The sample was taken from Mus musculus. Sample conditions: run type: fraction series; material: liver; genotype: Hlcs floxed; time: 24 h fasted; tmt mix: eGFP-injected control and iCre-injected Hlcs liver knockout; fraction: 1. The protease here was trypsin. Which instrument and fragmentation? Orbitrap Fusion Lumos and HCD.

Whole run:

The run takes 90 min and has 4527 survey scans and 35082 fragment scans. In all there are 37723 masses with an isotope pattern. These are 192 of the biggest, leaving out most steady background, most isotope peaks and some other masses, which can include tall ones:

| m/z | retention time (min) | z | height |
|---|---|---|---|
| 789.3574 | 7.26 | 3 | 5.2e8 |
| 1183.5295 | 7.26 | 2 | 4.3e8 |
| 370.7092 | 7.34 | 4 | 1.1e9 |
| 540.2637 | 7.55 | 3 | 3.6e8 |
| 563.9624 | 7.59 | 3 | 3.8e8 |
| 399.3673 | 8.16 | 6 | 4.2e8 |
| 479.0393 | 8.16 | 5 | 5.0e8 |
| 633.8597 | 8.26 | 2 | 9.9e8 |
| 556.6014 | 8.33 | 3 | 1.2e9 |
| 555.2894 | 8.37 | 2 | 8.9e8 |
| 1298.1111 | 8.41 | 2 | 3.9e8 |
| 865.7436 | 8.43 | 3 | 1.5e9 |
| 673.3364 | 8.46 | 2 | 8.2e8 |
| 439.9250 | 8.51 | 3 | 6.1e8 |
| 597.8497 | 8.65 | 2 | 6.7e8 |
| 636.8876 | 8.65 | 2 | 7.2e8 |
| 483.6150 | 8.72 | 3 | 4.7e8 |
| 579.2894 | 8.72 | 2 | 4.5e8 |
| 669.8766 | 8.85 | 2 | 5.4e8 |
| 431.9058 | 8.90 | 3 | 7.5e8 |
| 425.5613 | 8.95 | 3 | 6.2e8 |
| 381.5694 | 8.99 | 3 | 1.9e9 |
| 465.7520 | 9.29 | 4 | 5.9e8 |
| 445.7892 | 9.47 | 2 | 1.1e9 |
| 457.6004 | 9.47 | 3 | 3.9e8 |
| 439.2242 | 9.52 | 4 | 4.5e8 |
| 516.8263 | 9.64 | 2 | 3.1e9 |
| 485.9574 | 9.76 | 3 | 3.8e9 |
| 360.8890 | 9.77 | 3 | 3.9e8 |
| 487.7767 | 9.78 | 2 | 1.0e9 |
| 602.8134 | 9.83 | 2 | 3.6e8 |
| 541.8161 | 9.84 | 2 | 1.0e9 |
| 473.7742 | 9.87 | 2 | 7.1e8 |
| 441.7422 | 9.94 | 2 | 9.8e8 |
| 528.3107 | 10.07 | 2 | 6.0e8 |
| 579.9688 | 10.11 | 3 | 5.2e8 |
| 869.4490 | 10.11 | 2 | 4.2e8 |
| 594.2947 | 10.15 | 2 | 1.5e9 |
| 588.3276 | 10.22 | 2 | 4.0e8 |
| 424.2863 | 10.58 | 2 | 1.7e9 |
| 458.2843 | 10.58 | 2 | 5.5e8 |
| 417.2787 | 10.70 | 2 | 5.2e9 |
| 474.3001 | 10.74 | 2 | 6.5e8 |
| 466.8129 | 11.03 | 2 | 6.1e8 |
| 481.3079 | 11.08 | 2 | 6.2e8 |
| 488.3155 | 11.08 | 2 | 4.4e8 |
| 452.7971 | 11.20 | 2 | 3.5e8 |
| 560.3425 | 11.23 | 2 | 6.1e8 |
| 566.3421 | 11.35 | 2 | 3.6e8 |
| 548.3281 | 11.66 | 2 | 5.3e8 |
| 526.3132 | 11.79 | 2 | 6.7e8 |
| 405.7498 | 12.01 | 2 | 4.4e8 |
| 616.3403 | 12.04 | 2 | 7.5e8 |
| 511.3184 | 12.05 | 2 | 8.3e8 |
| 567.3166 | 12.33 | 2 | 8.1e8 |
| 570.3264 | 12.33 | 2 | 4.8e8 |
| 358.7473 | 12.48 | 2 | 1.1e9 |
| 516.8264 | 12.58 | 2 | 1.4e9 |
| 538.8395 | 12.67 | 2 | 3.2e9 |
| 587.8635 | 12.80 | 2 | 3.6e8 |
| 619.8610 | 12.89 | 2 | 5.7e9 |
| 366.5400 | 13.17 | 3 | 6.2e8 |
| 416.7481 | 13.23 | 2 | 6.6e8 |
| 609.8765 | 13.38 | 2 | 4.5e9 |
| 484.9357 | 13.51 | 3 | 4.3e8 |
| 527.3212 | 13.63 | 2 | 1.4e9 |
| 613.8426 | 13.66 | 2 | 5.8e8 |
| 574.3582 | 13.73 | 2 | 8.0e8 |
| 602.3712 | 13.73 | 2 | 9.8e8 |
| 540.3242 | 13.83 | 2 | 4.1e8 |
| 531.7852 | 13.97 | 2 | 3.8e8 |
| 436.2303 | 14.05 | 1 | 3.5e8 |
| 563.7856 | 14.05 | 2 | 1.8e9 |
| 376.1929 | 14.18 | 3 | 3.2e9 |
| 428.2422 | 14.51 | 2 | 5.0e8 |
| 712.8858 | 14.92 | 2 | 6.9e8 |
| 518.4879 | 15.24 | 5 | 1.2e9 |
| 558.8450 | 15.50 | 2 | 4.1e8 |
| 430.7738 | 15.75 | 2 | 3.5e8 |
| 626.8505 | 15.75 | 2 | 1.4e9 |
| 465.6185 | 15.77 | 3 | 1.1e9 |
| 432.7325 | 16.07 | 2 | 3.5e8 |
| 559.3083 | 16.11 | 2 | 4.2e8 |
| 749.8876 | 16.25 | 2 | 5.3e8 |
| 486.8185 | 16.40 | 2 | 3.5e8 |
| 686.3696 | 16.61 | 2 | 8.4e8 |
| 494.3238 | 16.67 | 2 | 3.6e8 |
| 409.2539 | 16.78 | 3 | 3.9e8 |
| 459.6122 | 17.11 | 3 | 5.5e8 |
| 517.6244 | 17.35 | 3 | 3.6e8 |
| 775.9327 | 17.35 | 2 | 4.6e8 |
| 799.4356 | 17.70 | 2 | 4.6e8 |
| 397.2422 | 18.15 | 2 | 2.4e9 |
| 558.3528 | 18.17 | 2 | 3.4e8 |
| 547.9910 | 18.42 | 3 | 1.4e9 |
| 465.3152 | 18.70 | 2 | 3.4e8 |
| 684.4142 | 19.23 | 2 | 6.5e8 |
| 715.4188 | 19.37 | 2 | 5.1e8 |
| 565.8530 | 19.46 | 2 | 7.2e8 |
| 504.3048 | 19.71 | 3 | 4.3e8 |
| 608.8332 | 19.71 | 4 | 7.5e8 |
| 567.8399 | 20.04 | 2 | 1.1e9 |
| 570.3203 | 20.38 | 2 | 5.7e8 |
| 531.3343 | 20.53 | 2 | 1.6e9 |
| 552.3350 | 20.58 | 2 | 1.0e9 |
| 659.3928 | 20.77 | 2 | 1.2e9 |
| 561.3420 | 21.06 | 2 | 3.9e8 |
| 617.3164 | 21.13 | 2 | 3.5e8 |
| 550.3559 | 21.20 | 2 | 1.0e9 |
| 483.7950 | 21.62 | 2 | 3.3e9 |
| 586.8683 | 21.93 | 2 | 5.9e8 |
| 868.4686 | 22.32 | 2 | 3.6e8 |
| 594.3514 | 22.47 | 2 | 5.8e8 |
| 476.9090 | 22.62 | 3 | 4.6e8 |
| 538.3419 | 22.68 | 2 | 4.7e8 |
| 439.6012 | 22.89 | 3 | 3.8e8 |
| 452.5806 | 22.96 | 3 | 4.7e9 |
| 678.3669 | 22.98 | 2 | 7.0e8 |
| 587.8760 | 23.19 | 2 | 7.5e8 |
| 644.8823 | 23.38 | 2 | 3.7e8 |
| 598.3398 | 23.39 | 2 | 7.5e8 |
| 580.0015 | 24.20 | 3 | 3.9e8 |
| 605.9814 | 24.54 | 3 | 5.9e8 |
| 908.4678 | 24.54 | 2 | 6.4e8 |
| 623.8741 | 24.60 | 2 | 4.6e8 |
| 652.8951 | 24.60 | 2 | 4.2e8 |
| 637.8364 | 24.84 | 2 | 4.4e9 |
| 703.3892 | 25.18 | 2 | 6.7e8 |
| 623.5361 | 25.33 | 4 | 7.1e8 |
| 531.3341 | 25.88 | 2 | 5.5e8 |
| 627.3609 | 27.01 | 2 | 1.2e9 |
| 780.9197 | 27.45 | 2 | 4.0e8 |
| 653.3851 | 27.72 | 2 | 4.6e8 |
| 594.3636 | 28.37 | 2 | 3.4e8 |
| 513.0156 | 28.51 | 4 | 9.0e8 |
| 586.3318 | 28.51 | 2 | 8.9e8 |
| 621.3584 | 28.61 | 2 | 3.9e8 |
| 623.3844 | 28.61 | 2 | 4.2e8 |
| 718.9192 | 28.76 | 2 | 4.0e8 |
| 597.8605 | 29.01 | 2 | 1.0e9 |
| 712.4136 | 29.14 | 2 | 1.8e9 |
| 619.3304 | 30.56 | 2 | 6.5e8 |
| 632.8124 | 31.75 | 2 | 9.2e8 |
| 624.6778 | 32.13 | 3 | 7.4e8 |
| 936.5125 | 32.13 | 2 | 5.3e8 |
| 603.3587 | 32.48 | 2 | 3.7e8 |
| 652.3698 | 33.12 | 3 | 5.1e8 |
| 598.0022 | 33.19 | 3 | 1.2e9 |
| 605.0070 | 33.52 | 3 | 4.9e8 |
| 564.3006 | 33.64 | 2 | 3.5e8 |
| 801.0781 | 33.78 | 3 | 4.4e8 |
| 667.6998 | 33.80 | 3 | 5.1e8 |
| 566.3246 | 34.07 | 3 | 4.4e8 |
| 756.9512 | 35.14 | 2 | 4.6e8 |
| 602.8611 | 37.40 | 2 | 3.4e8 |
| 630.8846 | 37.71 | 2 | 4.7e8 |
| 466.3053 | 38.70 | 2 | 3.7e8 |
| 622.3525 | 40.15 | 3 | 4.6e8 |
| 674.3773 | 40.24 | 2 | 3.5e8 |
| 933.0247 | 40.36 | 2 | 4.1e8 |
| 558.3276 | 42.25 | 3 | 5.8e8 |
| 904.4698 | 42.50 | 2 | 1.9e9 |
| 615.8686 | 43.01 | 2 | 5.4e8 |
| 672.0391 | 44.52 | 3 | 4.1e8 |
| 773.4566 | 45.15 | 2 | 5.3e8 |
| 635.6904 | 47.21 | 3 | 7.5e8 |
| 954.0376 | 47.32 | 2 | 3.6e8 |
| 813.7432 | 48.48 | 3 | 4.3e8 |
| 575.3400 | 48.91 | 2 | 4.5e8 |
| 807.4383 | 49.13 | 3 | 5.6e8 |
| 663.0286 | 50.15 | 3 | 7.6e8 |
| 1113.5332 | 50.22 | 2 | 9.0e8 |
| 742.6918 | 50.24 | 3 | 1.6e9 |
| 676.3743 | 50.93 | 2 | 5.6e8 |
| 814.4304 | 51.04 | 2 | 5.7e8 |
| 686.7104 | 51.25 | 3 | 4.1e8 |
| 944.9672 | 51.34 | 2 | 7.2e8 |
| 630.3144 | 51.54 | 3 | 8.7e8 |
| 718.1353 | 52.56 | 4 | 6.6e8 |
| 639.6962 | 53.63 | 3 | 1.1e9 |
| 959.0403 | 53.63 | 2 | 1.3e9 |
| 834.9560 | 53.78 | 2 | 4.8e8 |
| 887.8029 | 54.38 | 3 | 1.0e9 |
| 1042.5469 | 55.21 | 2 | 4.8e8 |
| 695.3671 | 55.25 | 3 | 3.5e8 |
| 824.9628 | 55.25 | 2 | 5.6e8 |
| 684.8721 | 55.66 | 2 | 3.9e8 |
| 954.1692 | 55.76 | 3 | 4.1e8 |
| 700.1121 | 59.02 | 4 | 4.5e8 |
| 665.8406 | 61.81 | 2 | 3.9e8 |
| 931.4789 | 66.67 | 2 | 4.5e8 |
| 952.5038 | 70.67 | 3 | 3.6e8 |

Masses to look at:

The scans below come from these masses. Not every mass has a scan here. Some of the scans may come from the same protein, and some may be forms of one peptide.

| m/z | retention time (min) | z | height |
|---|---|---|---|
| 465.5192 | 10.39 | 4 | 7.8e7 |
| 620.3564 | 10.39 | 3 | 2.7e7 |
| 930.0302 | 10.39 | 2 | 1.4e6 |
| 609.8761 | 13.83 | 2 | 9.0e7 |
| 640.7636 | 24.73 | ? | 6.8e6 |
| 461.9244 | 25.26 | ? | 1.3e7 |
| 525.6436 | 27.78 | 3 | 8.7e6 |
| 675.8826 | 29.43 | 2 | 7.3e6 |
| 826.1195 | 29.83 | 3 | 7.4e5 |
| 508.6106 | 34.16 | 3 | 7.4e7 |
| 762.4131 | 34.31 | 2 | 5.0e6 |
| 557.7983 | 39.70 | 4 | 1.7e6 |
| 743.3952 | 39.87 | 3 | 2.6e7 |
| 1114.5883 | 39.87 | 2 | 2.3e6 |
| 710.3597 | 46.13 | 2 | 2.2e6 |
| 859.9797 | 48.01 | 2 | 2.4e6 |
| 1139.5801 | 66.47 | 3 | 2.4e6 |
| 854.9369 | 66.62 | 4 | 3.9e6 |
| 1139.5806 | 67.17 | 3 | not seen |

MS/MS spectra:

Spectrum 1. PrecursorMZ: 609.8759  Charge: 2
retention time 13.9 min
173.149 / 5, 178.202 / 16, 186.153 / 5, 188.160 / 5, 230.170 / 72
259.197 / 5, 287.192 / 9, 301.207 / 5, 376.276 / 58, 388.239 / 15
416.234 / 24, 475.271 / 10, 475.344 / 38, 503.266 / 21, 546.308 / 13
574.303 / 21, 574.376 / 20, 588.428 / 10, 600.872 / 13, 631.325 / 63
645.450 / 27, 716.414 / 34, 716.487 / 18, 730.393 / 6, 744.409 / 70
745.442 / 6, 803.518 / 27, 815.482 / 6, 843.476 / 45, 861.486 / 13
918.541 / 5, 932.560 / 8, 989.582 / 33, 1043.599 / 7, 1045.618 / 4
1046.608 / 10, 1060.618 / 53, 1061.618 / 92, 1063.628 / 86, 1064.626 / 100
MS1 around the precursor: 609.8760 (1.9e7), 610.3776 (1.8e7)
Sequence: [+229.1629]-GESAGIVK[+229.1629]
Certainty: very strong, 99%
Also possible: n/a
Assigned peaks: [(230.170, "whole tag"), (744.409, "b6"), (631.325, "b5"), (376.276, "y1"), (843.476, "b7"), (475.344, "y2"), (716.414, "a6"), (803.518, "y6"), (645.450, "y4"), (416.234, "b2"), (503.266, "b3"), (574.303, "b4"), (716.487, "y5"), (388.239, "a2"), (546.308, "a4"), (600.872, "prec-H2O++"), (475.271, "a3"), (588.428, "y3"), (287.192, "b1"), (932.560, "y7"), (815.482, "a7"), (259.197, "a1")]

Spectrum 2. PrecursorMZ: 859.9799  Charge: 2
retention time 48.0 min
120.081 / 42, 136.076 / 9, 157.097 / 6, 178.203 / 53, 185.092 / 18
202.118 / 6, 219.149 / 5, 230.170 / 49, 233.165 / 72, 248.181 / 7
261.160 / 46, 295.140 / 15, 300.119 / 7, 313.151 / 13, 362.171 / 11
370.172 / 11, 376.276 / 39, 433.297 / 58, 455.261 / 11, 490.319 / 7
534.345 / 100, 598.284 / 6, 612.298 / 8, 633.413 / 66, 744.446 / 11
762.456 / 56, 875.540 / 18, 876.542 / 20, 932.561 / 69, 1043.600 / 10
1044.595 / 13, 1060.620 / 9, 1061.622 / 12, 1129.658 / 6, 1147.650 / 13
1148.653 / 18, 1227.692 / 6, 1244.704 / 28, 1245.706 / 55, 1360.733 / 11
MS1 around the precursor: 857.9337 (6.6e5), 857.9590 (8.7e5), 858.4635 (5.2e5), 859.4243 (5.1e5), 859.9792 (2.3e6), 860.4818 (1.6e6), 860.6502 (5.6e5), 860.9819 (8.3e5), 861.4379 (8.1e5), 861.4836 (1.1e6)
Sequence: LFVDPSQGLEVTGK[+229.1629]
Certainty: very strong, 99%
Also possible: n/a
Assigned peaks: [(534.345, "y3"), (233.165, "a2"), (932.561, "y7"), (633.413, "y4"), (433.297, "y2"), (762.456, "y5"), (230.170, "whole tag"), (261.160, "b2"), (120.081, "imm(F)"), (376.276, "y1"), (1244.704, "y10"), (876.542, "y6 13C"), (875.540, "y6"), (1148.653, "y9 13C"), (185.092, "int(PS)"), (295.140, "int(PSQ-H2O)"), (1147.650, "y9"), (313.151, "int(PSQ)"), (1061.622, "y8 13C"), (744.446, "y5-H2O"), (370.172, "int(PSQG)"), (362.171, "int(FVD)"), (1043.600, "y8-NH3"), (1060.620, "y8"), (612.298, "int(PSQGLE)"), (300.119, "int(DPS)"), (157.097, "int(PS-CO)")]

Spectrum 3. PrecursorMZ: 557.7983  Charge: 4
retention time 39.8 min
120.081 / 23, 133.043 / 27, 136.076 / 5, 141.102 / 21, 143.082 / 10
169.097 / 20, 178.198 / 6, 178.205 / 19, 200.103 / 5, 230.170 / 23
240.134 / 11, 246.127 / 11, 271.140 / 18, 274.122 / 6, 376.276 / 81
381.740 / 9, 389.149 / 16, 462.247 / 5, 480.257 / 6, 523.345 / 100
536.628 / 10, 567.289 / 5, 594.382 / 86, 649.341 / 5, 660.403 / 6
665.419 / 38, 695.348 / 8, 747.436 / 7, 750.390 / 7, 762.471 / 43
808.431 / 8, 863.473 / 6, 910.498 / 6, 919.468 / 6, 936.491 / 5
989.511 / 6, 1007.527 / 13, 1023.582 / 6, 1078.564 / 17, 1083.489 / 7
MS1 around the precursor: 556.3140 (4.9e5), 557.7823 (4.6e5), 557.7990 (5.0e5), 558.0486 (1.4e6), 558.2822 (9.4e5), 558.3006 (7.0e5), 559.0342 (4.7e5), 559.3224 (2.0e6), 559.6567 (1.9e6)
Sequence: AAQIGAHTLSGAC[+57.0215]LDPAAFK[+229.1629]
Certainty: very strong, 99%
Also possible: n/a
Assigned peaks: [(523.345, "y2"), (594.382, "y3"), (376.276, "y1"), (762.471, "y5"), (665.419, "y4"), (133.043, "imm(C(cam))"), (120.081, "imm(F)"), (230.170, "whole tag"), (141.102, "int(PA-CO)"), (169.097, "int(PA)"), (271.140, "b3"), (1078.564, "b12"), (389.149, "int(C[+57.0215]LD)"), (1007.527, "b11"), (246.127, "int(C[+57.0215]L-CO)"), (240.134, "int(PAA)"), (143.082, "b2"), (381.740, "y5++"), (750.390, "b8"), (989.511, "b11-H2O"), (274.122, "int(C[+57.0215]L)"), (863.473, "b9"), (649.341, "b7"), (200.103, "int(AQ)")]

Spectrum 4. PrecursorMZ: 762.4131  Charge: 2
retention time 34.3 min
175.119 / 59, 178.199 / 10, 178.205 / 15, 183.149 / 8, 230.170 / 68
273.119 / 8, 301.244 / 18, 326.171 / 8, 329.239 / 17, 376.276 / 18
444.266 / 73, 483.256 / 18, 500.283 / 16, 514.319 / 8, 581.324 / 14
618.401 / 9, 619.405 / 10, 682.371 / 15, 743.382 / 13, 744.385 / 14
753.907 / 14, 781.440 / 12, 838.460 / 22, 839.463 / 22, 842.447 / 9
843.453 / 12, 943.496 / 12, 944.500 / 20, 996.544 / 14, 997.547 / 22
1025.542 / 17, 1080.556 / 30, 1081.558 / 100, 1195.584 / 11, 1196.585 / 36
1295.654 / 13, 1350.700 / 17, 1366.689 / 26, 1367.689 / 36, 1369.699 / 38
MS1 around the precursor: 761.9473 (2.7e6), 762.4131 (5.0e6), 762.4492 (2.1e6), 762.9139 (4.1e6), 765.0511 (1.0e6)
Sequence: [+229.1629]-VDHTVGWPLDR
Certainty: very strong, 99%
Also possible: n/a
Assigned peaks: [(444.266, "b2"), (230.170, "whole tag"), (175.119, "y1"), (1080.556, "y9"), (839.463, "b6 13C"), (838.460, "b6"), (483.256, "y4-NH3"), (301.244, "a1"), (329.239, "b1"), (500.283, "y4"), (682.371, "b4"), (581.324, "b3"), (743.382, "y6"), (781.440, "b5"), (943.496, "y8"), (1195.584, "y10"), (842.447, "y7"), (273.119, "y2-NH3"), (326.171, "int(PLD)")]

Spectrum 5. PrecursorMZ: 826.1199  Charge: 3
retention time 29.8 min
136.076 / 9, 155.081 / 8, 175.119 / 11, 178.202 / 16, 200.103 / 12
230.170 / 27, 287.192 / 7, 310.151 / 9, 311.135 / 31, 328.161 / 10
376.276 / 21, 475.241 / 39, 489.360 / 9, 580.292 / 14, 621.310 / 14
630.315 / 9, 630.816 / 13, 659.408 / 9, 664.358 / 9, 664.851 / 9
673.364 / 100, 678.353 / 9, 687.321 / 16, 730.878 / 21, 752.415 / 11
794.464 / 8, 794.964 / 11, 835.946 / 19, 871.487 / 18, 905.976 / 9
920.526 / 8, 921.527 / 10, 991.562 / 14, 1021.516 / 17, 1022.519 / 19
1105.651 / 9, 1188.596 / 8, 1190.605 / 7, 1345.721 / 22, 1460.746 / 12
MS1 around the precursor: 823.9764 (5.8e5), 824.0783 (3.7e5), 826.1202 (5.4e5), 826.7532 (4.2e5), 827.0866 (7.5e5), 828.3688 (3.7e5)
Sequence: [+229.1629]-GPPPSSPGDHTLLANSTELK[+229.1629]
Certainty: strong, 90%
Also possible: n/a
Assigned peaks: [(230.170, "whole tag"), (376.276, "y1"), (1022.519, "b9 13C"), (835.946, "b15++"), (1021.516, "b9"), (991.562, "y7"), (621.310, "b11-H2O++"), (630.816, "b11++ 13C"), (752.415, "b6"), (921.527, "y6 13C"), (489.360, "y2"), (630.315, "b11++"), (920.526, "y6"), (287.192, "b1")]

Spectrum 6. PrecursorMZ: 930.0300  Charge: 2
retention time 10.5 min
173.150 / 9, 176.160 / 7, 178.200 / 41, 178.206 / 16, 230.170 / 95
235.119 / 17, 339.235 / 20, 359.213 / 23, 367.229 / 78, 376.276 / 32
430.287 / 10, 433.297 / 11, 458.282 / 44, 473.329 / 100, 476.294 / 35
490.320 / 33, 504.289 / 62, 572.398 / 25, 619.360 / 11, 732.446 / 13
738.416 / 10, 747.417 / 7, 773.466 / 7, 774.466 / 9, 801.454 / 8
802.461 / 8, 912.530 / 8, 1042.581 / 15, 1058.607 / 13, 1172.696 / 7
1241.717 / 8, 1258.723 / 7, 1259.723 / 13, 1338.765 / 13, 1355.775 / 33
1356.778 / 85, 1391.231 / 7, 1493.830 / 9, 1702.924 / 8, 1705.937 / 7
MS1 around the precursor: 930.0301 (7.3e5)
Sequence: [+229.1629]-HHPSIQPTLEGGK[+229.1629]
Certainty: very strong, 99%
Also possible: n/a
Assigned peaks: [(230.170, "whole tag"), (367.229, "b1"), (504.289, "b2"), (476.294, "a2"), (490.320, "y3"), (1355.775, "y11"), (376.276, "y1"), (339.235, "a1"), (235.119, "int(HP)"), (732.446, "y5"), (1058.607, "y8"), (433.297, "y2"), (619.360, "y4"), (801.454, "b5"), (912.530, "y7-H2O"), (773.466, "a5"), (1258.723, "y10")]

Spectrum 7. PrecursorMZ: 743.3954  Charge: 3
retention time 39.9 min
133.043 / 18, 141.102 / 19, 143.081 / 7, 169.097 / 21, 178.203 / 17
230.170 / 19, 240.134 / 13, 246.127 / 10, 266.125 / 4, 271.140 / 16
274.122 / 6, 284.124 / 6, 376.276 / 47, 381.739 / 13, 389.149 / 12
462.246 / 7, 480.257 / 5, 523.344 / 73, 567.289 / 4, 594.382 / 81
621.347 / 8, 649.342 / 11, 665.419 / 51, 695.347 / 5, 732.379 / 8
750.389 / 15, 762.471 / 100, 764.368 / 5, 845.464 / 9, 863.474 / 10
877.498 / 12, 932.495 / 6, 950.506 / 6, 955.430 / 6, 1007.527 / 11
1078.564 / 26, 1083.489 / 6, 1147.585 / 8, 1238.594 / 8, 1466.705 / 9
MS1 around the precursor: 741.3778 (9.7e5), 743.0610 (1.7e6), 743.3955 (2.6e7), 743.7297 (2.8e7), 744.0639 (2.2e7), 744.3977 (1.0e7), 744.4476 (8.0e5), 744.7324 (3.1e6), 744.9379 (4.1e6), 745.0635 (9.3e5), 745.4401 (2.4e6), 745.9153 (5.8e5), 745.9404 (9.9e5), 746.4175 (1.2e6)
The same neutral mass as scan 3, at another charge and at about the same time. Shared peaks include that scan's b11, b12, y1, y2, y3, y4, y5 and y5++.
Sequence: AAQIGAHTLSGAC[+57.0215]LDPAAFK[+229.1629]
Certainty: very strong, 99%
Also possible: n/a
Assigned peaks: [(762.471, "y5"), (594.382, "y3"), (523.344, "y2"), (665.419, "y4"), (376.276, "y1"), (1078.564, "b12"), (169.097, "int(PA)"), (230.170, "whole tag"), (141.102, "int(PA-CO)"), (133.043, "imm(C(cam))"), (271.140, "b3"), (750.389, "b8"), (240.134, "int(PAA)"), (381.739, "y5++"), (877.498, "y6"), (389.149, "int(C[+57.0215]LD)"), (649.342, "b7"), (1007.527, "b11"), (246.127, "int(C[+57.0215]L-CO)"), (863.474, "b9"), (845.464, "b9-H2O"), (1466.705, "b15"), (1238.594, "b13"), (732.379, "b8-H2O"), (621.347, "a7"), (143.081, "b2"), (284.124, "int(DPA)"), (950.506, "b10"), (932.495, "b10-H2O"), (274.122, "int(C[+57.0215]L)"), (266.125, "int(GAH)")]

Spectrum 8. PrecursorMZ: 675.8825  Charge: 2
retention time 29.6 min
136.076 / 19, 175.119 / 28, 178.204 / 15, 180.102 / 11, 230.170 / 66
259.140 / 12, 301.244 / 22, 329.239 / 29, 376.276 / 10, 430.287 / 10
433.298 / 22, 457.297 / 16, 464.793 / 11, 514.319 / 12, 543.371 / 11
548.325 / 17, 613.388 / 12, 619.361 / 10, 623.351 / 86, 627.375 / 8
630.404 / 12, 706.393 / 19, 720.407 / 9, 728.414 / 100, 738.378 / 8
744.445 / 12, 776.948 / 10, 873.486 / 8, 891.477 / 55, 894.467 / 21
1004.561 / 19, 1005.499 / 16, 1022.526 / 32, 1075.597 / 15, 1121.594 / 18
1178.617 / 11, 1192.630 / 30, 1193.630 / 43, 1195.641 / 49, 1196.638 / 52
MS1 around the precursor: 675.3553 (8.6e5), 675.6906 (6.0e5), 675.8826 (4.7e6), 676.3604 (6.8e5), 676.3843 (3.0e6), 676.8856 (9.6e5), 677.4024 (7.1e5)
Sequence: [+229.1629]-VQGVDYLATR
Certainty: very strong, 99%
Also possible: n/a
Assigned peaks: [(728.414, "b5"), (623.351, "y5"), (230.170, "whole tag"), (891.477, "b6"), (1022.526, "y9"), (329.239, "b1"), (175.119, "y1"), (301.244, "a1"), (894.467, "y8"), (1004.561, "b7"), (136.076, "imm(Y)"), (457.297, "b2"), (1005.499, "y9-NH3"), (1075.597, "b8"), (613.388, "b4"), (514.319, "b3"), (259.140, "y2-NH3"), (738.378, "y6")]

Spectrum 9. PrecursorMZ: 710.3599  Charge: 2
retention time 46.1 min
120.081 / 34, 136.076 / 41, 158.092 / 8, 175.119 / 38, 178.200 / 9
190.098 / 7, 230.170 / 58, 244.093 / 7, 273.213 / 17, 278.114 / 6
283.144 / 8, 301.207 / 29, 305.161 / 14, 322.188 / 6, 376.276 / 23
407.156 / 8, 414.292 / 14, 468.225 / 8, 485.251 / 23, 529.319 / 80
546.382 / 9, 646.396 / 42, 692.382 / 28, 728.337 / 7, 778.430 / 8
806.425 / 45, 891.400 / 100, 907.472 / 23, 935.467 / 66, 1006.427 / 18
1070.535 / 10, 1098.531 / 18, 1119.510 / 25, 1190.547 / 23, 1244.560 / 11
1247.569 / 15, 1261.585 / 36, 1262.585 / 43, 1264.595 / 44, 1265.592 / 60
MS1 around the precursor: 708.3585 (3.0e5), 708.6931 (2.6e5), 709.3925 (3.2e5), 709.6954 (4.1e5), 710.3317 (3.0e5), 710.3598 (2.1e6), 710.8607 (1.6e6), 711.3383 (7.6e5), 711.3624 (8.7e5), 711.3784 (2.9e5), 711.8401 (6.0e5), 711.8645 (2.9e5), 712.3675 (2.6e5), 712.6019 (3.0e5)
Sequence: [+229.1629]-ALDYNEYFR
Certainty: very strong, 99%
Also possible: n/a
Assigned peaks: [(891.400, "y6"), (529.319, "b3"), (935.467, "b6"), (230.170, "whole tag"), (806.425, "b5"), (136.076, "imm(Y)"), (175.119, "y1"), (120.081, "imm(F)"), (301.207, "b1"), (692.382, "b4"), (1119.510, "y8"), (907.472, "a6"), (485.251, "y3"), (1098.531, "b7"), (1006.427, "y7"), (273.213, "a1"), (305.161, "y2-NH3"), (414.292, "b2"), (1070.535, "a7"), (158.092, "y1-NH3"), (407.156, "int(YNE)"), (468.225, "y3-NH3"), (778.430, "a5"), (728.337, "y5"), (244.093, "int(NE)"), (322.188, "y2"), (278.114, "int(YN)")]

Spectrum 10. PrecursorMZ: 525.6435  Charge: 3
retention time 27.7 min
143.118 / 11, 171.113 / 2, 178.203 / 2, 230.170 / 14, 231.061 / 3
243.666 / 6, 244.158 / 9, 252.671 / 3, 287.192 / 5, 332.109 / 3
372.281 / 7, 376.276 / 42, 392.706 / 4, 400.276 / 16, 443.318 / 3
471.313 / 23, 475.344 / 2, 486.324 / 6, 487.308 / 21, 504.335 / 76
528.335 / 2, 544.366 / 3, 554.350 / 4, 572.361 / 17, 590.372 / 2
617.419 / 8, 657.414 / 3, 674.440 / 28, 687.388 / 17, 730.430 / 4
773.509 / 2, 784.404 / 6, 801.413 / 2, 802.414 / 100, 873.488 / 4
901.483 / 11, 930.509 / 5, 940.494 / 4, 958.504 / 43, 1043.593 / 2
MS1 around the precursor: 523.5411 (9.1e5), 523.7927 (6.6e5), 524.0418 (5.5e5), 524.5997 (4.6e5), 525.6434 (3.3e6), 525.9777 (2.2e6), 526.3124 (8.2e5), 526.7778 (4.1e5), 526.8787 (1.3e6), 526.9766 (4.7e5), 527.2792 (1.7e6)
Sequence: [+229.1629]-GIATN[+0.9840]DVGIQK[+229.1629]
Certainty: very strong, 99%
Also possible: n/a
Assigned peaks: [(802.414, "b6"), (504.335, "y2"), (958.504, "b8"), (376.276, "y1"), (674.440, "y4"), (471.313, "b3"), (487.308, "y2-NH3"), (572.361, "b4"), (687.388, "b5"), (400.276, "b2"), (230.170, "whole tag"), (143.118, "int(GI-CO)"), (901.483, "b7"), (244.158, "y2-NH3++"), (617.419, "y3"), (372.281, "a2"), (486.324, "y2-H2O"), (784.404, "b6-H2O"), (287.192, "b1"), (930.509, "a8"), (873.488, "a7"), (940.494, "b8-H2O"), (554.350, "b4-H2O"), (231.061, "int(N[+0.9840]D)"), (544.366, "a4"), (332.109, "int(TN[+0.9840]D)"), (657.414, "y4-NH3"), (252.671, "y2++"), (443.318, "a3"), (773.509, "y5"), (171.113, "int(GI)")]

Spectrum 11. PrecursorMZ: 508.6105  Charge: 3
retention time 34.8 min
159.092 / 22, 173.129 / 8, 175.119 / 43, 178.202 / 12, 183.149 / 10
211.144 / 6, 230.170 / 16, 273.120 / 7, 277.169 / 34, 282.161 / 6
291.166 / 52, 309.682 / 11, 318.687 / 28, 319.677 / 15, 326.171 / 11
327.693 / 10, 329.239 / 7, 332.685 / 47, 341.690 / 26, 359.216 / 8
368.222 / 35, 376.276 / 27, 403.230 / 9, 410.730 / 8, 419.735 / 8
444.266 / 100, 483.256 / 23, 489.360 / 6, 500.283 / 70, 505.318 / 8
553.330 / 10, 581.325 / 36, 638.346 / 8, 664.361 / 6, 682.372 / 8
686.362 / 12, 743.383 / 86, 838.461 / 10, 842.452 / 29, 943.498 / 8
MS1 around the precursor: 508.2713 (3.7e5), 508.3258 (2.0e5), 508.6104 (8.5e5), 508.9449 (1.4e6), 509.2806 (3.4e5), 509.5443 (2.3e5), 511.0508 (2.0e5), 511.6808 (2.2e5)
The same neutral mass as scan 4, in a different charge state. Shared peaks include that scan's b3, b4, b6, y1, y4, y6, y7 and y8.
Sequence: [+229.1629]-VDHTVGWPLDR
Certainty: very strong, 99%
Also possible: n/a
Assigned peaks: [(444.266, "b2"), (743.383, "y6"), (500.283, "y4"), (291.166, "b3++"), (332.685, "b4-H2O++"), (175.119, "y1"), (581.325, "b3"), (842.452, "y7"), (341.690, "b4++"), (483.256, "y4-NH3"), (159.092, "imm(W)"), (230.170, "whole tag"), (686.362, "y5"), (326.171, "int(PLD)"), (838.461, "b6"), (183.149, "int(PL-CO)"), (553.330, "a3"), (403.230, "y3"), (682.372, "b4"), (410.730, "b6-H2O++"), (943.498, "y8"), (419.735, "b6++"), (329.239, "b1"), (273.120, "y2-NH3"), (664.361, "b4-H2O"), (282.161, "b3-H2O++"), (211.144, "int(PL)")]

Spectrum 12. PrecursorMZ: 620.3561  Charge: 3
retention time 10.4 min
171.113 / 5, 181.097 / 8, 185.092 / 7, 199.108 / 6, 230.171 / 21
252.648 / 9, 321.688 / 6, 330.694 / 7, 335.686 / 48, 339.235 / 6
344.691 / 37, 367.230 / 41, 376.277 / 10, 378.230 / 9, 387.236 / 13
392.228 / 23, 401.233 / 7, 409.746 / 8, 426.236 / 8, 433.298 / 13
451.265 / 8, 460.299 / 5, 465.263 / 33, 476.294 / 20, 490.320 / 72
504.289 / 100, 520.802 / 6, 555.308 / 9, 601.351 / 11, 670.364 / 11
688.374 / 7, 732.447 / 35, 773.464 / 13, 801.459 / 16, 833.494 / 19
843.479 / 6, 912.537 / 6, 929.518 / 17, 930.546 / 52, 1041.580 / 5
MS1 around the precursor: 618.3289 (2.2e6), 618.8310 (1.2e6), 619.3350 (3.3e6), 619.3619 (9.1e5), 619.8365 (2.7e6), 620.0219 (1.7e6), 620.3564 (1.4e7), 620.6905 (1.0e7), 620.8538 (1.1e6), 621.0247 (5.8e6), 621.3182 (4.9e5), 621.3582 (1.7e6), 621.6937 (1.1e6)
Same neutral mass as scan 6, in a different charge state and at about the same time. The peaks in common include scan 6's b1, b2, b5, y1, y2, y3 and y5.
Sequence: [+229.1629]-HHPSIQPTLEGGK[+229.1629]
Certainty: very strong, 99%
Also possible: n/a
Assigned peaks: [(504.289, "b2"), (490.320, "y3"), (930.546, "y7"), (335.686, "b4-H2O++"), (367.230, "b1"), (344.691, "b4++"), (732.447, "y5"), (465.263, "b6++"), (392.228, "b5-H2O++"), (230.171, "whole tag"), (476.294, "a2"), (833.494, "y6"), (929.518, "b6"), (801.459, "b5"), (433.298, "y2"), (773.464, "a5"), (670.364, "b4-H2O"), (601.351, "y4-H2O"), (376.277, "y1"), (555.308, "b8-H2O++"), (252.648, "b2++"), (426.236, "int(PSIQ)"), (181.097, "int(PT-H2O)"), (688.374, "b4"), (185.092, "int(PS)"), (401.233, "b5++"), (199.108, "int(PT)"), (339.235, "a1"), (912.537, "y7-H2O"), (520.802, "y8-H2O++"), (171.113, "int(PT-CO)"), (1041.580, "y8-NH3")]

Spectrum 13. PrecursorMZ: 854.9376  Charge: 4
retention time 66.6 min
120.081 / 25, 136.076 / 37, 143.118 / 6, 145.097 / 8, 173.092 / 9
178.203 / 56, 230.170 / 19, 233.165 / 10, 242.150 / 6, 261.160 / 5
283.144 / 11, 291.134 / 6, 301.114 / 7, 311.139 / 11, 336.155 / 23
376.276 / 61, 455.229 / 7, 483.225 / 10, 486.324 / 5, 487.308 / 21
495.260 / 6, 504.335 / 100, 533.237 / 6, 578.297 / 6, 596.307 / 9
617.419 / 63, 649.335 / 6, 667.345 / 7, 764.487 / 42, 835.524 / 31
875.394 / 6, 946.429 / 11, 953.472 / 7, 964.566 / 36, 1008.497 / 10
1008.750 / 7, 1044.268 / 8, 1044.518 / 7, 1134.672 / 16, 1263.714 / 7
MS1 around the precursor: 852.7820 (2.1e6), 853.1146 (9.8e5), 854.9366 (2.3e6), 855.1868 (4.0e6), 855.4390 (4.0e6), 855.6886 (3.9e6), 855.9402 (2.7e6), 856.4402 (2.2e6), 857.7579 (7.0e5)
Sequence: TAYFLASQAM[+15.9949]VDNLALQDGQEGIEAFIQK[+229.1629]
Certainty: very strong, 99%
Also possible: n/a
Assigned peaks: [(504.335, "y2"), (617.419, "y3"), (376.276, "y1"), (764.487, "y4"), (136.076, "imm(Y)"), (964.566, "y6"), (835.524, "y5"), (120.081, "imm(F)"), (336.155, "b3"), (487.308, "y2-NH3"), (230.170, "whole tag"), (1134.672, "y8"), (283.144, "int(YF-CO)"), (311.139, "int(YF)"), (483.225, "b4"), (233.165, "int(FL-CO)"), (173.092, "b2"), (596.307, "b5"), (145.097, "a2"), (953.472, "b9"), (667.345, "b6"), (1263.714, "y9"), (301.114, "int(QDG)"), (455.229, "a4"), (649.335, "b6-H2O"), (578.297, "b5-H2O"), (495.260, "int(AYFL)"), (242.150, "int(LQ)"), (261.160, "int(FL)"), (486.324, "y2-H2O")]

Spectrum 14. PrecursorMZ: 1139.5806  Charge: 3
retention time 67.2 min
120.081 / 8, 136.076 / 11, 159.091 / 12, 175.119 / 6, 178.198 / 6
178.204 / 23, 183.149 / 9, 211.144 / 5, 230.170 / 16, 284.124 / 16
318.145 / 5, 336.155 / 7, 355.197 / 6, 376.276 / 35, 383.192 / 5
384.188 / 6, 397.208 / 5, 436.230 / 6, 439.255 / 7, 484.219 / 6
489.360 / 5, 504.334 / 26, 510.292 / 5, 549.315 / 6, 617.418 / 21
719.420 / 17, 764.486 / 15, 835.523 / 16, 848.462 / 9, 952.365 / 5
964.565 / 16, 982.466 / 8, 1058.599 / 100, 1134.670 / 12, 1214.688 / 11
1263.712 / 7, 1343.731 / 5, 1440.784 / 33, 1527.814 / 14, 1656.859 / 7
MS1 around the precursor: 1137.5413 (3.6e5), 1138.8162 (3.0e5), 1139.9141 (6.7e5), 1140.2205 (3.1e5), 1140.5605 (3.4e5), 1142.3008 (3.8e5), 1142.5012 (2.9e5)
The same neutral mass as scan 13, at another charge. Recurring here: that scan's y1, y2, y3, y4, y5, y6, y8 and y9.
Sequence: TAYFLASQAM[+15.9949]VDNLALQDGQEGIEAFIQK[+229.1629]
Certainty: strong, 90%
Also possible: n/a
Assigned peaks: [(376.276, "y1"), (504.334, "y2"), (617.418, "y3"), (964.565, "y6"), (230.170, "whole tag"), (835.523, "y5"), (764.486, "y4"), (1134.670, "y8"), (136.076, "imm(Y)"), (120.081, "imm(F)"), (1263.712, "y9"), (336.155, "b3"), (318.145, "b3-H2O")]

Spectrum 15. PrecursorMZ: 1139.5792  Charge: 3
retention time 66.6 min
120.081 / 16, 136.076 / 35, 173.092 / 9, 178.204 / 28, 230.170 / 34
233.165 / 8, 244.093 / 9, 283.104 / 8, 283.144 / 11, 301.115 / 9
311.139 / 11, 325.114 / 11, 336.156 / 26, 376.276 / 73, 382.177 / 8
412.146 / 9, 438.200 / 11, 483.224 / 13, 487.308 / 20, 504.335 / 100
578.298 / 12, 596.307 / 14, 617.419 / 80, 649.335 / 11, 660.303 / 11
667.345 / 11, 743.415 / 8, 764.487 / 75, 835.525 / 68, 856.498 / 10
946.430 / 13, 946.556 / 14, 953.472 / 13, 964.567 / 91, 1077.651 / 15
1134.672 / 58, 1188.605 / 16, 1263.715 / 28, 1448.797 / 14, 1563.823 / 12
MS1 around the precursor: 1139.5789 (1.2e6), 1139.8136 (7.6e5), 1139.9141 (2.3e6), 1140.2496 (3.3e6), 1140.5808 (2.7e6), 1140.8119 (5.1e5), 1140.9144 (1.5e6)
Same precursor as scan 14. The peaks in common include that scan's y1, y2, y3, y4, y5, y6, y8 and y9.
Sequence: TAYFLASQAM[+15.9949]VDNLALQDGQEGIEAFIQK[+229.1629]
Certainty: very strong, 99%
Also possible: n/a
Assigned peaks: [(504.335, "y2"), (964.567, "y6"), (617.419, "y3"), (764.487, "y4"), (376.276, "y1"), (835.525, "y5"), (1134.672, "y8"), (136.076, "imm(Y)"), (230.170, "whole tag"), (1263.715, "y9"), (336.156, "b3"), (487.308, "y2-NH3"), (120.081, "imm(F)"), (1077.651, "y7"), (596.307, "b5"), (1448.797, "y11"), (946.556, "y6-H2O"), (953.472, "b9"), (483.224, "b4"), (1563.823, "y12"), (578.298, "b5-H2O"), (311.139, "int(YF)"), (649.335, "b6-H2O"), (283.144, "int(YF-CO)"), (667.345, "b6"), (173.092, "b2"), (301.115, "int(QDG)"), (244.093, "int(QD)"), (382.177, "int(AYF)")]

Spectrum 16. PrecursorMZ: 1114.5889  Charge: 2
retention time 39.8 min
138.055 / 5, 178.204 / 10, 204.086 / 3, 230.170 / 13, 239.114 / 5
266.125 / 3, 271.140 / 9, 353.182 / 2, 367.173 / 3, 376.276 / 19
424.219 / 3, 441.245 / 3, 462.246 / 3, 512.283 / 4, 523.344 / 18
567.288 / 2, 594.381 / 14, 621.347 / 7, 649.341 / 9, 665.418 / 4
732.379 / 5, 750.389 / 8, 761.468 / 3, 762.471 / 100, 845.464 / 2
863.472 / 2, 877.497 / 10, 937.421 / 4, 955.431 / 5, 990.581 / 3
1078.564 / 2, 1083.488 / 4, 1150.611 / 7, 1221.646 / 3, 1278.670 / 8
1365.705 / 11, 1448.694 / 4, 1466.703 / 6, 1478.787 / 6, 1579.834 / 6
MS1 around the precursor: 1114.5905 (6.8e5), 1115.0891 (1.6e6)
The same neutral mass as scan 3, at another charge and at about the same time. Shared peaks include scan 3's b8, b9, b12, y1, y2, y3, y4 and y5.
Sequence: AAQIGAHTLSGAC[+57.0215]LDPAAFK[+229.1629]
Certainty: very strong, 99%
Also possible: n/a
Assigned peaks: [(762.471, "y5"), (376.276, "y1"), (523.344, "y2"), (594.381, "y3"), (230.170, "whole tag"), (1365.705, "y11"), (877.497, "y6"), (649.341, "b7"), (271.140, "b3"), (750.389, "b8"), (1278.670, "y10"), (1150.611, "y8"), (621.347, "a7"), (1466.703, "b15"), (1478.787, "y12"), (1579.834, "y13"), (732.379, "b8-H2O"), (239.114, "int(HT)"), (1448.694, "b15-H2O"), (665.418, "y4"), (512.283, "b6"), (424.219, "b5-NH3"), (441.245, "b5"), (990.581, "y7"), (1221.646, "y9"), (367.173, "int(GAHT)"), (266.125, "int(GAH)"), (1078.564, "b12"), (845.464, "b9-H2O"), (863.472, "b9")]

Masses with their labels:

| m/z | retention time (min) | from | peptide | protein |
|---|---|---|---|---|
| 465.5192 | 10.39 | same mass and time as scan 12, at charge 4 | [+229.1629]-HHPSIQPTLEGGK[+229.1629] | Etfdh |
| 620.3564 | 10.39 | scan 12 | [+229.1629]-HHPSIQPTLEGGK[+229.1629] | Etfdh |
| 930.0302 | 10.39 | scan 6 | [+229.1629]-HHPSIQPTLEGGK[+229.1629] | Etfdh |
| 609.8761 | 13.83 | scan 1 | [+229.1629]-GESAGIVK[+229.1629] | Itih4 |
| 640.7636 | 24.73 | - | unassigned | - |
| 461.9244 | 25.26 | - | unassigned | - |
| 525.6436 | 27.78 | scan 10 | [+229.1629]-GIATN[+0.9840]DVGIQK[+229.1629] | Etfdh |
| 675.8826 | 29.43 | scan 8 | [+229.1629]-VQGVDYLATR | Itih4 |
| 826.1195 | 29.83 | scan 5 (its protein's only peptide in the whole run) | [+229.1629]-GPPPSSPGDHTLLANSTELK[+229.1629] | Clmn (rests on one peptide) |
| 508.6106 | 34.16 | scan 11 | [+229.1629]-VDHTVGWPLDR | Etfdh |
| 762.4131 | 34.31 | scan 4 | [+229.1629]-VDHTVGWPLDR | Etfdh |
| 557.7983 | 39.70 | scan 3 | AAQIGAHTLSGAC[+57.0215]LDPAAFK[+229.1629] | Etfdh |
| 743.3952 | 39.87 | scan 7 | AAQIGAHTLSGAC[+57.0215]LDPAAFK[+229.1629] | Etfdh |
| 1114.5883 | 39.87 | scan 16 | AAQIGAHTLSGAC[+57.0215]LDPAAFK[+229.1629] | Etfdh |
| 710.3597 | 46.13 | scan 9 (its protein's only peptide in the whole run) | [+229.1629]-ALDYNEYFR | Hprt1 (rests on one peptide) |
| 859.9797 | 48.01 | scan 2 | LFVDPSQGLEVTGK[+229.1629] | Itih4 |
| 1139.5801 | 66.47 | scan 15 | TAYFLASQAM[+15.9949]VDNLALQDGQEGIEAFIQK[+229.1629] | Echdc3 |
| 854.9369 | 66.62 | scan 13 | TAYFLASQAM[+15.9949]VDNLALQDGQEGIEAFIQK[+229.1629] | Echdc3 |
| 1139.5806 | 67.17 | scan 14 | TAYFLASQAM[+15.9949]VDNLALQDGQEGIEAFIQK[+229.1629] | Echdc3 |

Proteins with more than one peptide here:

- Scans 1, 2 and 8: 3 peptides of Inter alpha-trypsin inhibitor, heavy chain 4 (Itih4, A6X935). These scans cover residues 112-119, 773-786 and 911-920 of its 942 residues.
- Scans 3, 4, 6, 7, 10, 11, 12 and 16: 4 peptides of Electron transfer flavoprotein-ubiquinone oxidoreductase, mitochondrial (Etfdh, Q921G7). These scans cover residues 105-124, 212-222, 290-300 and 344-356 of its 616 residues.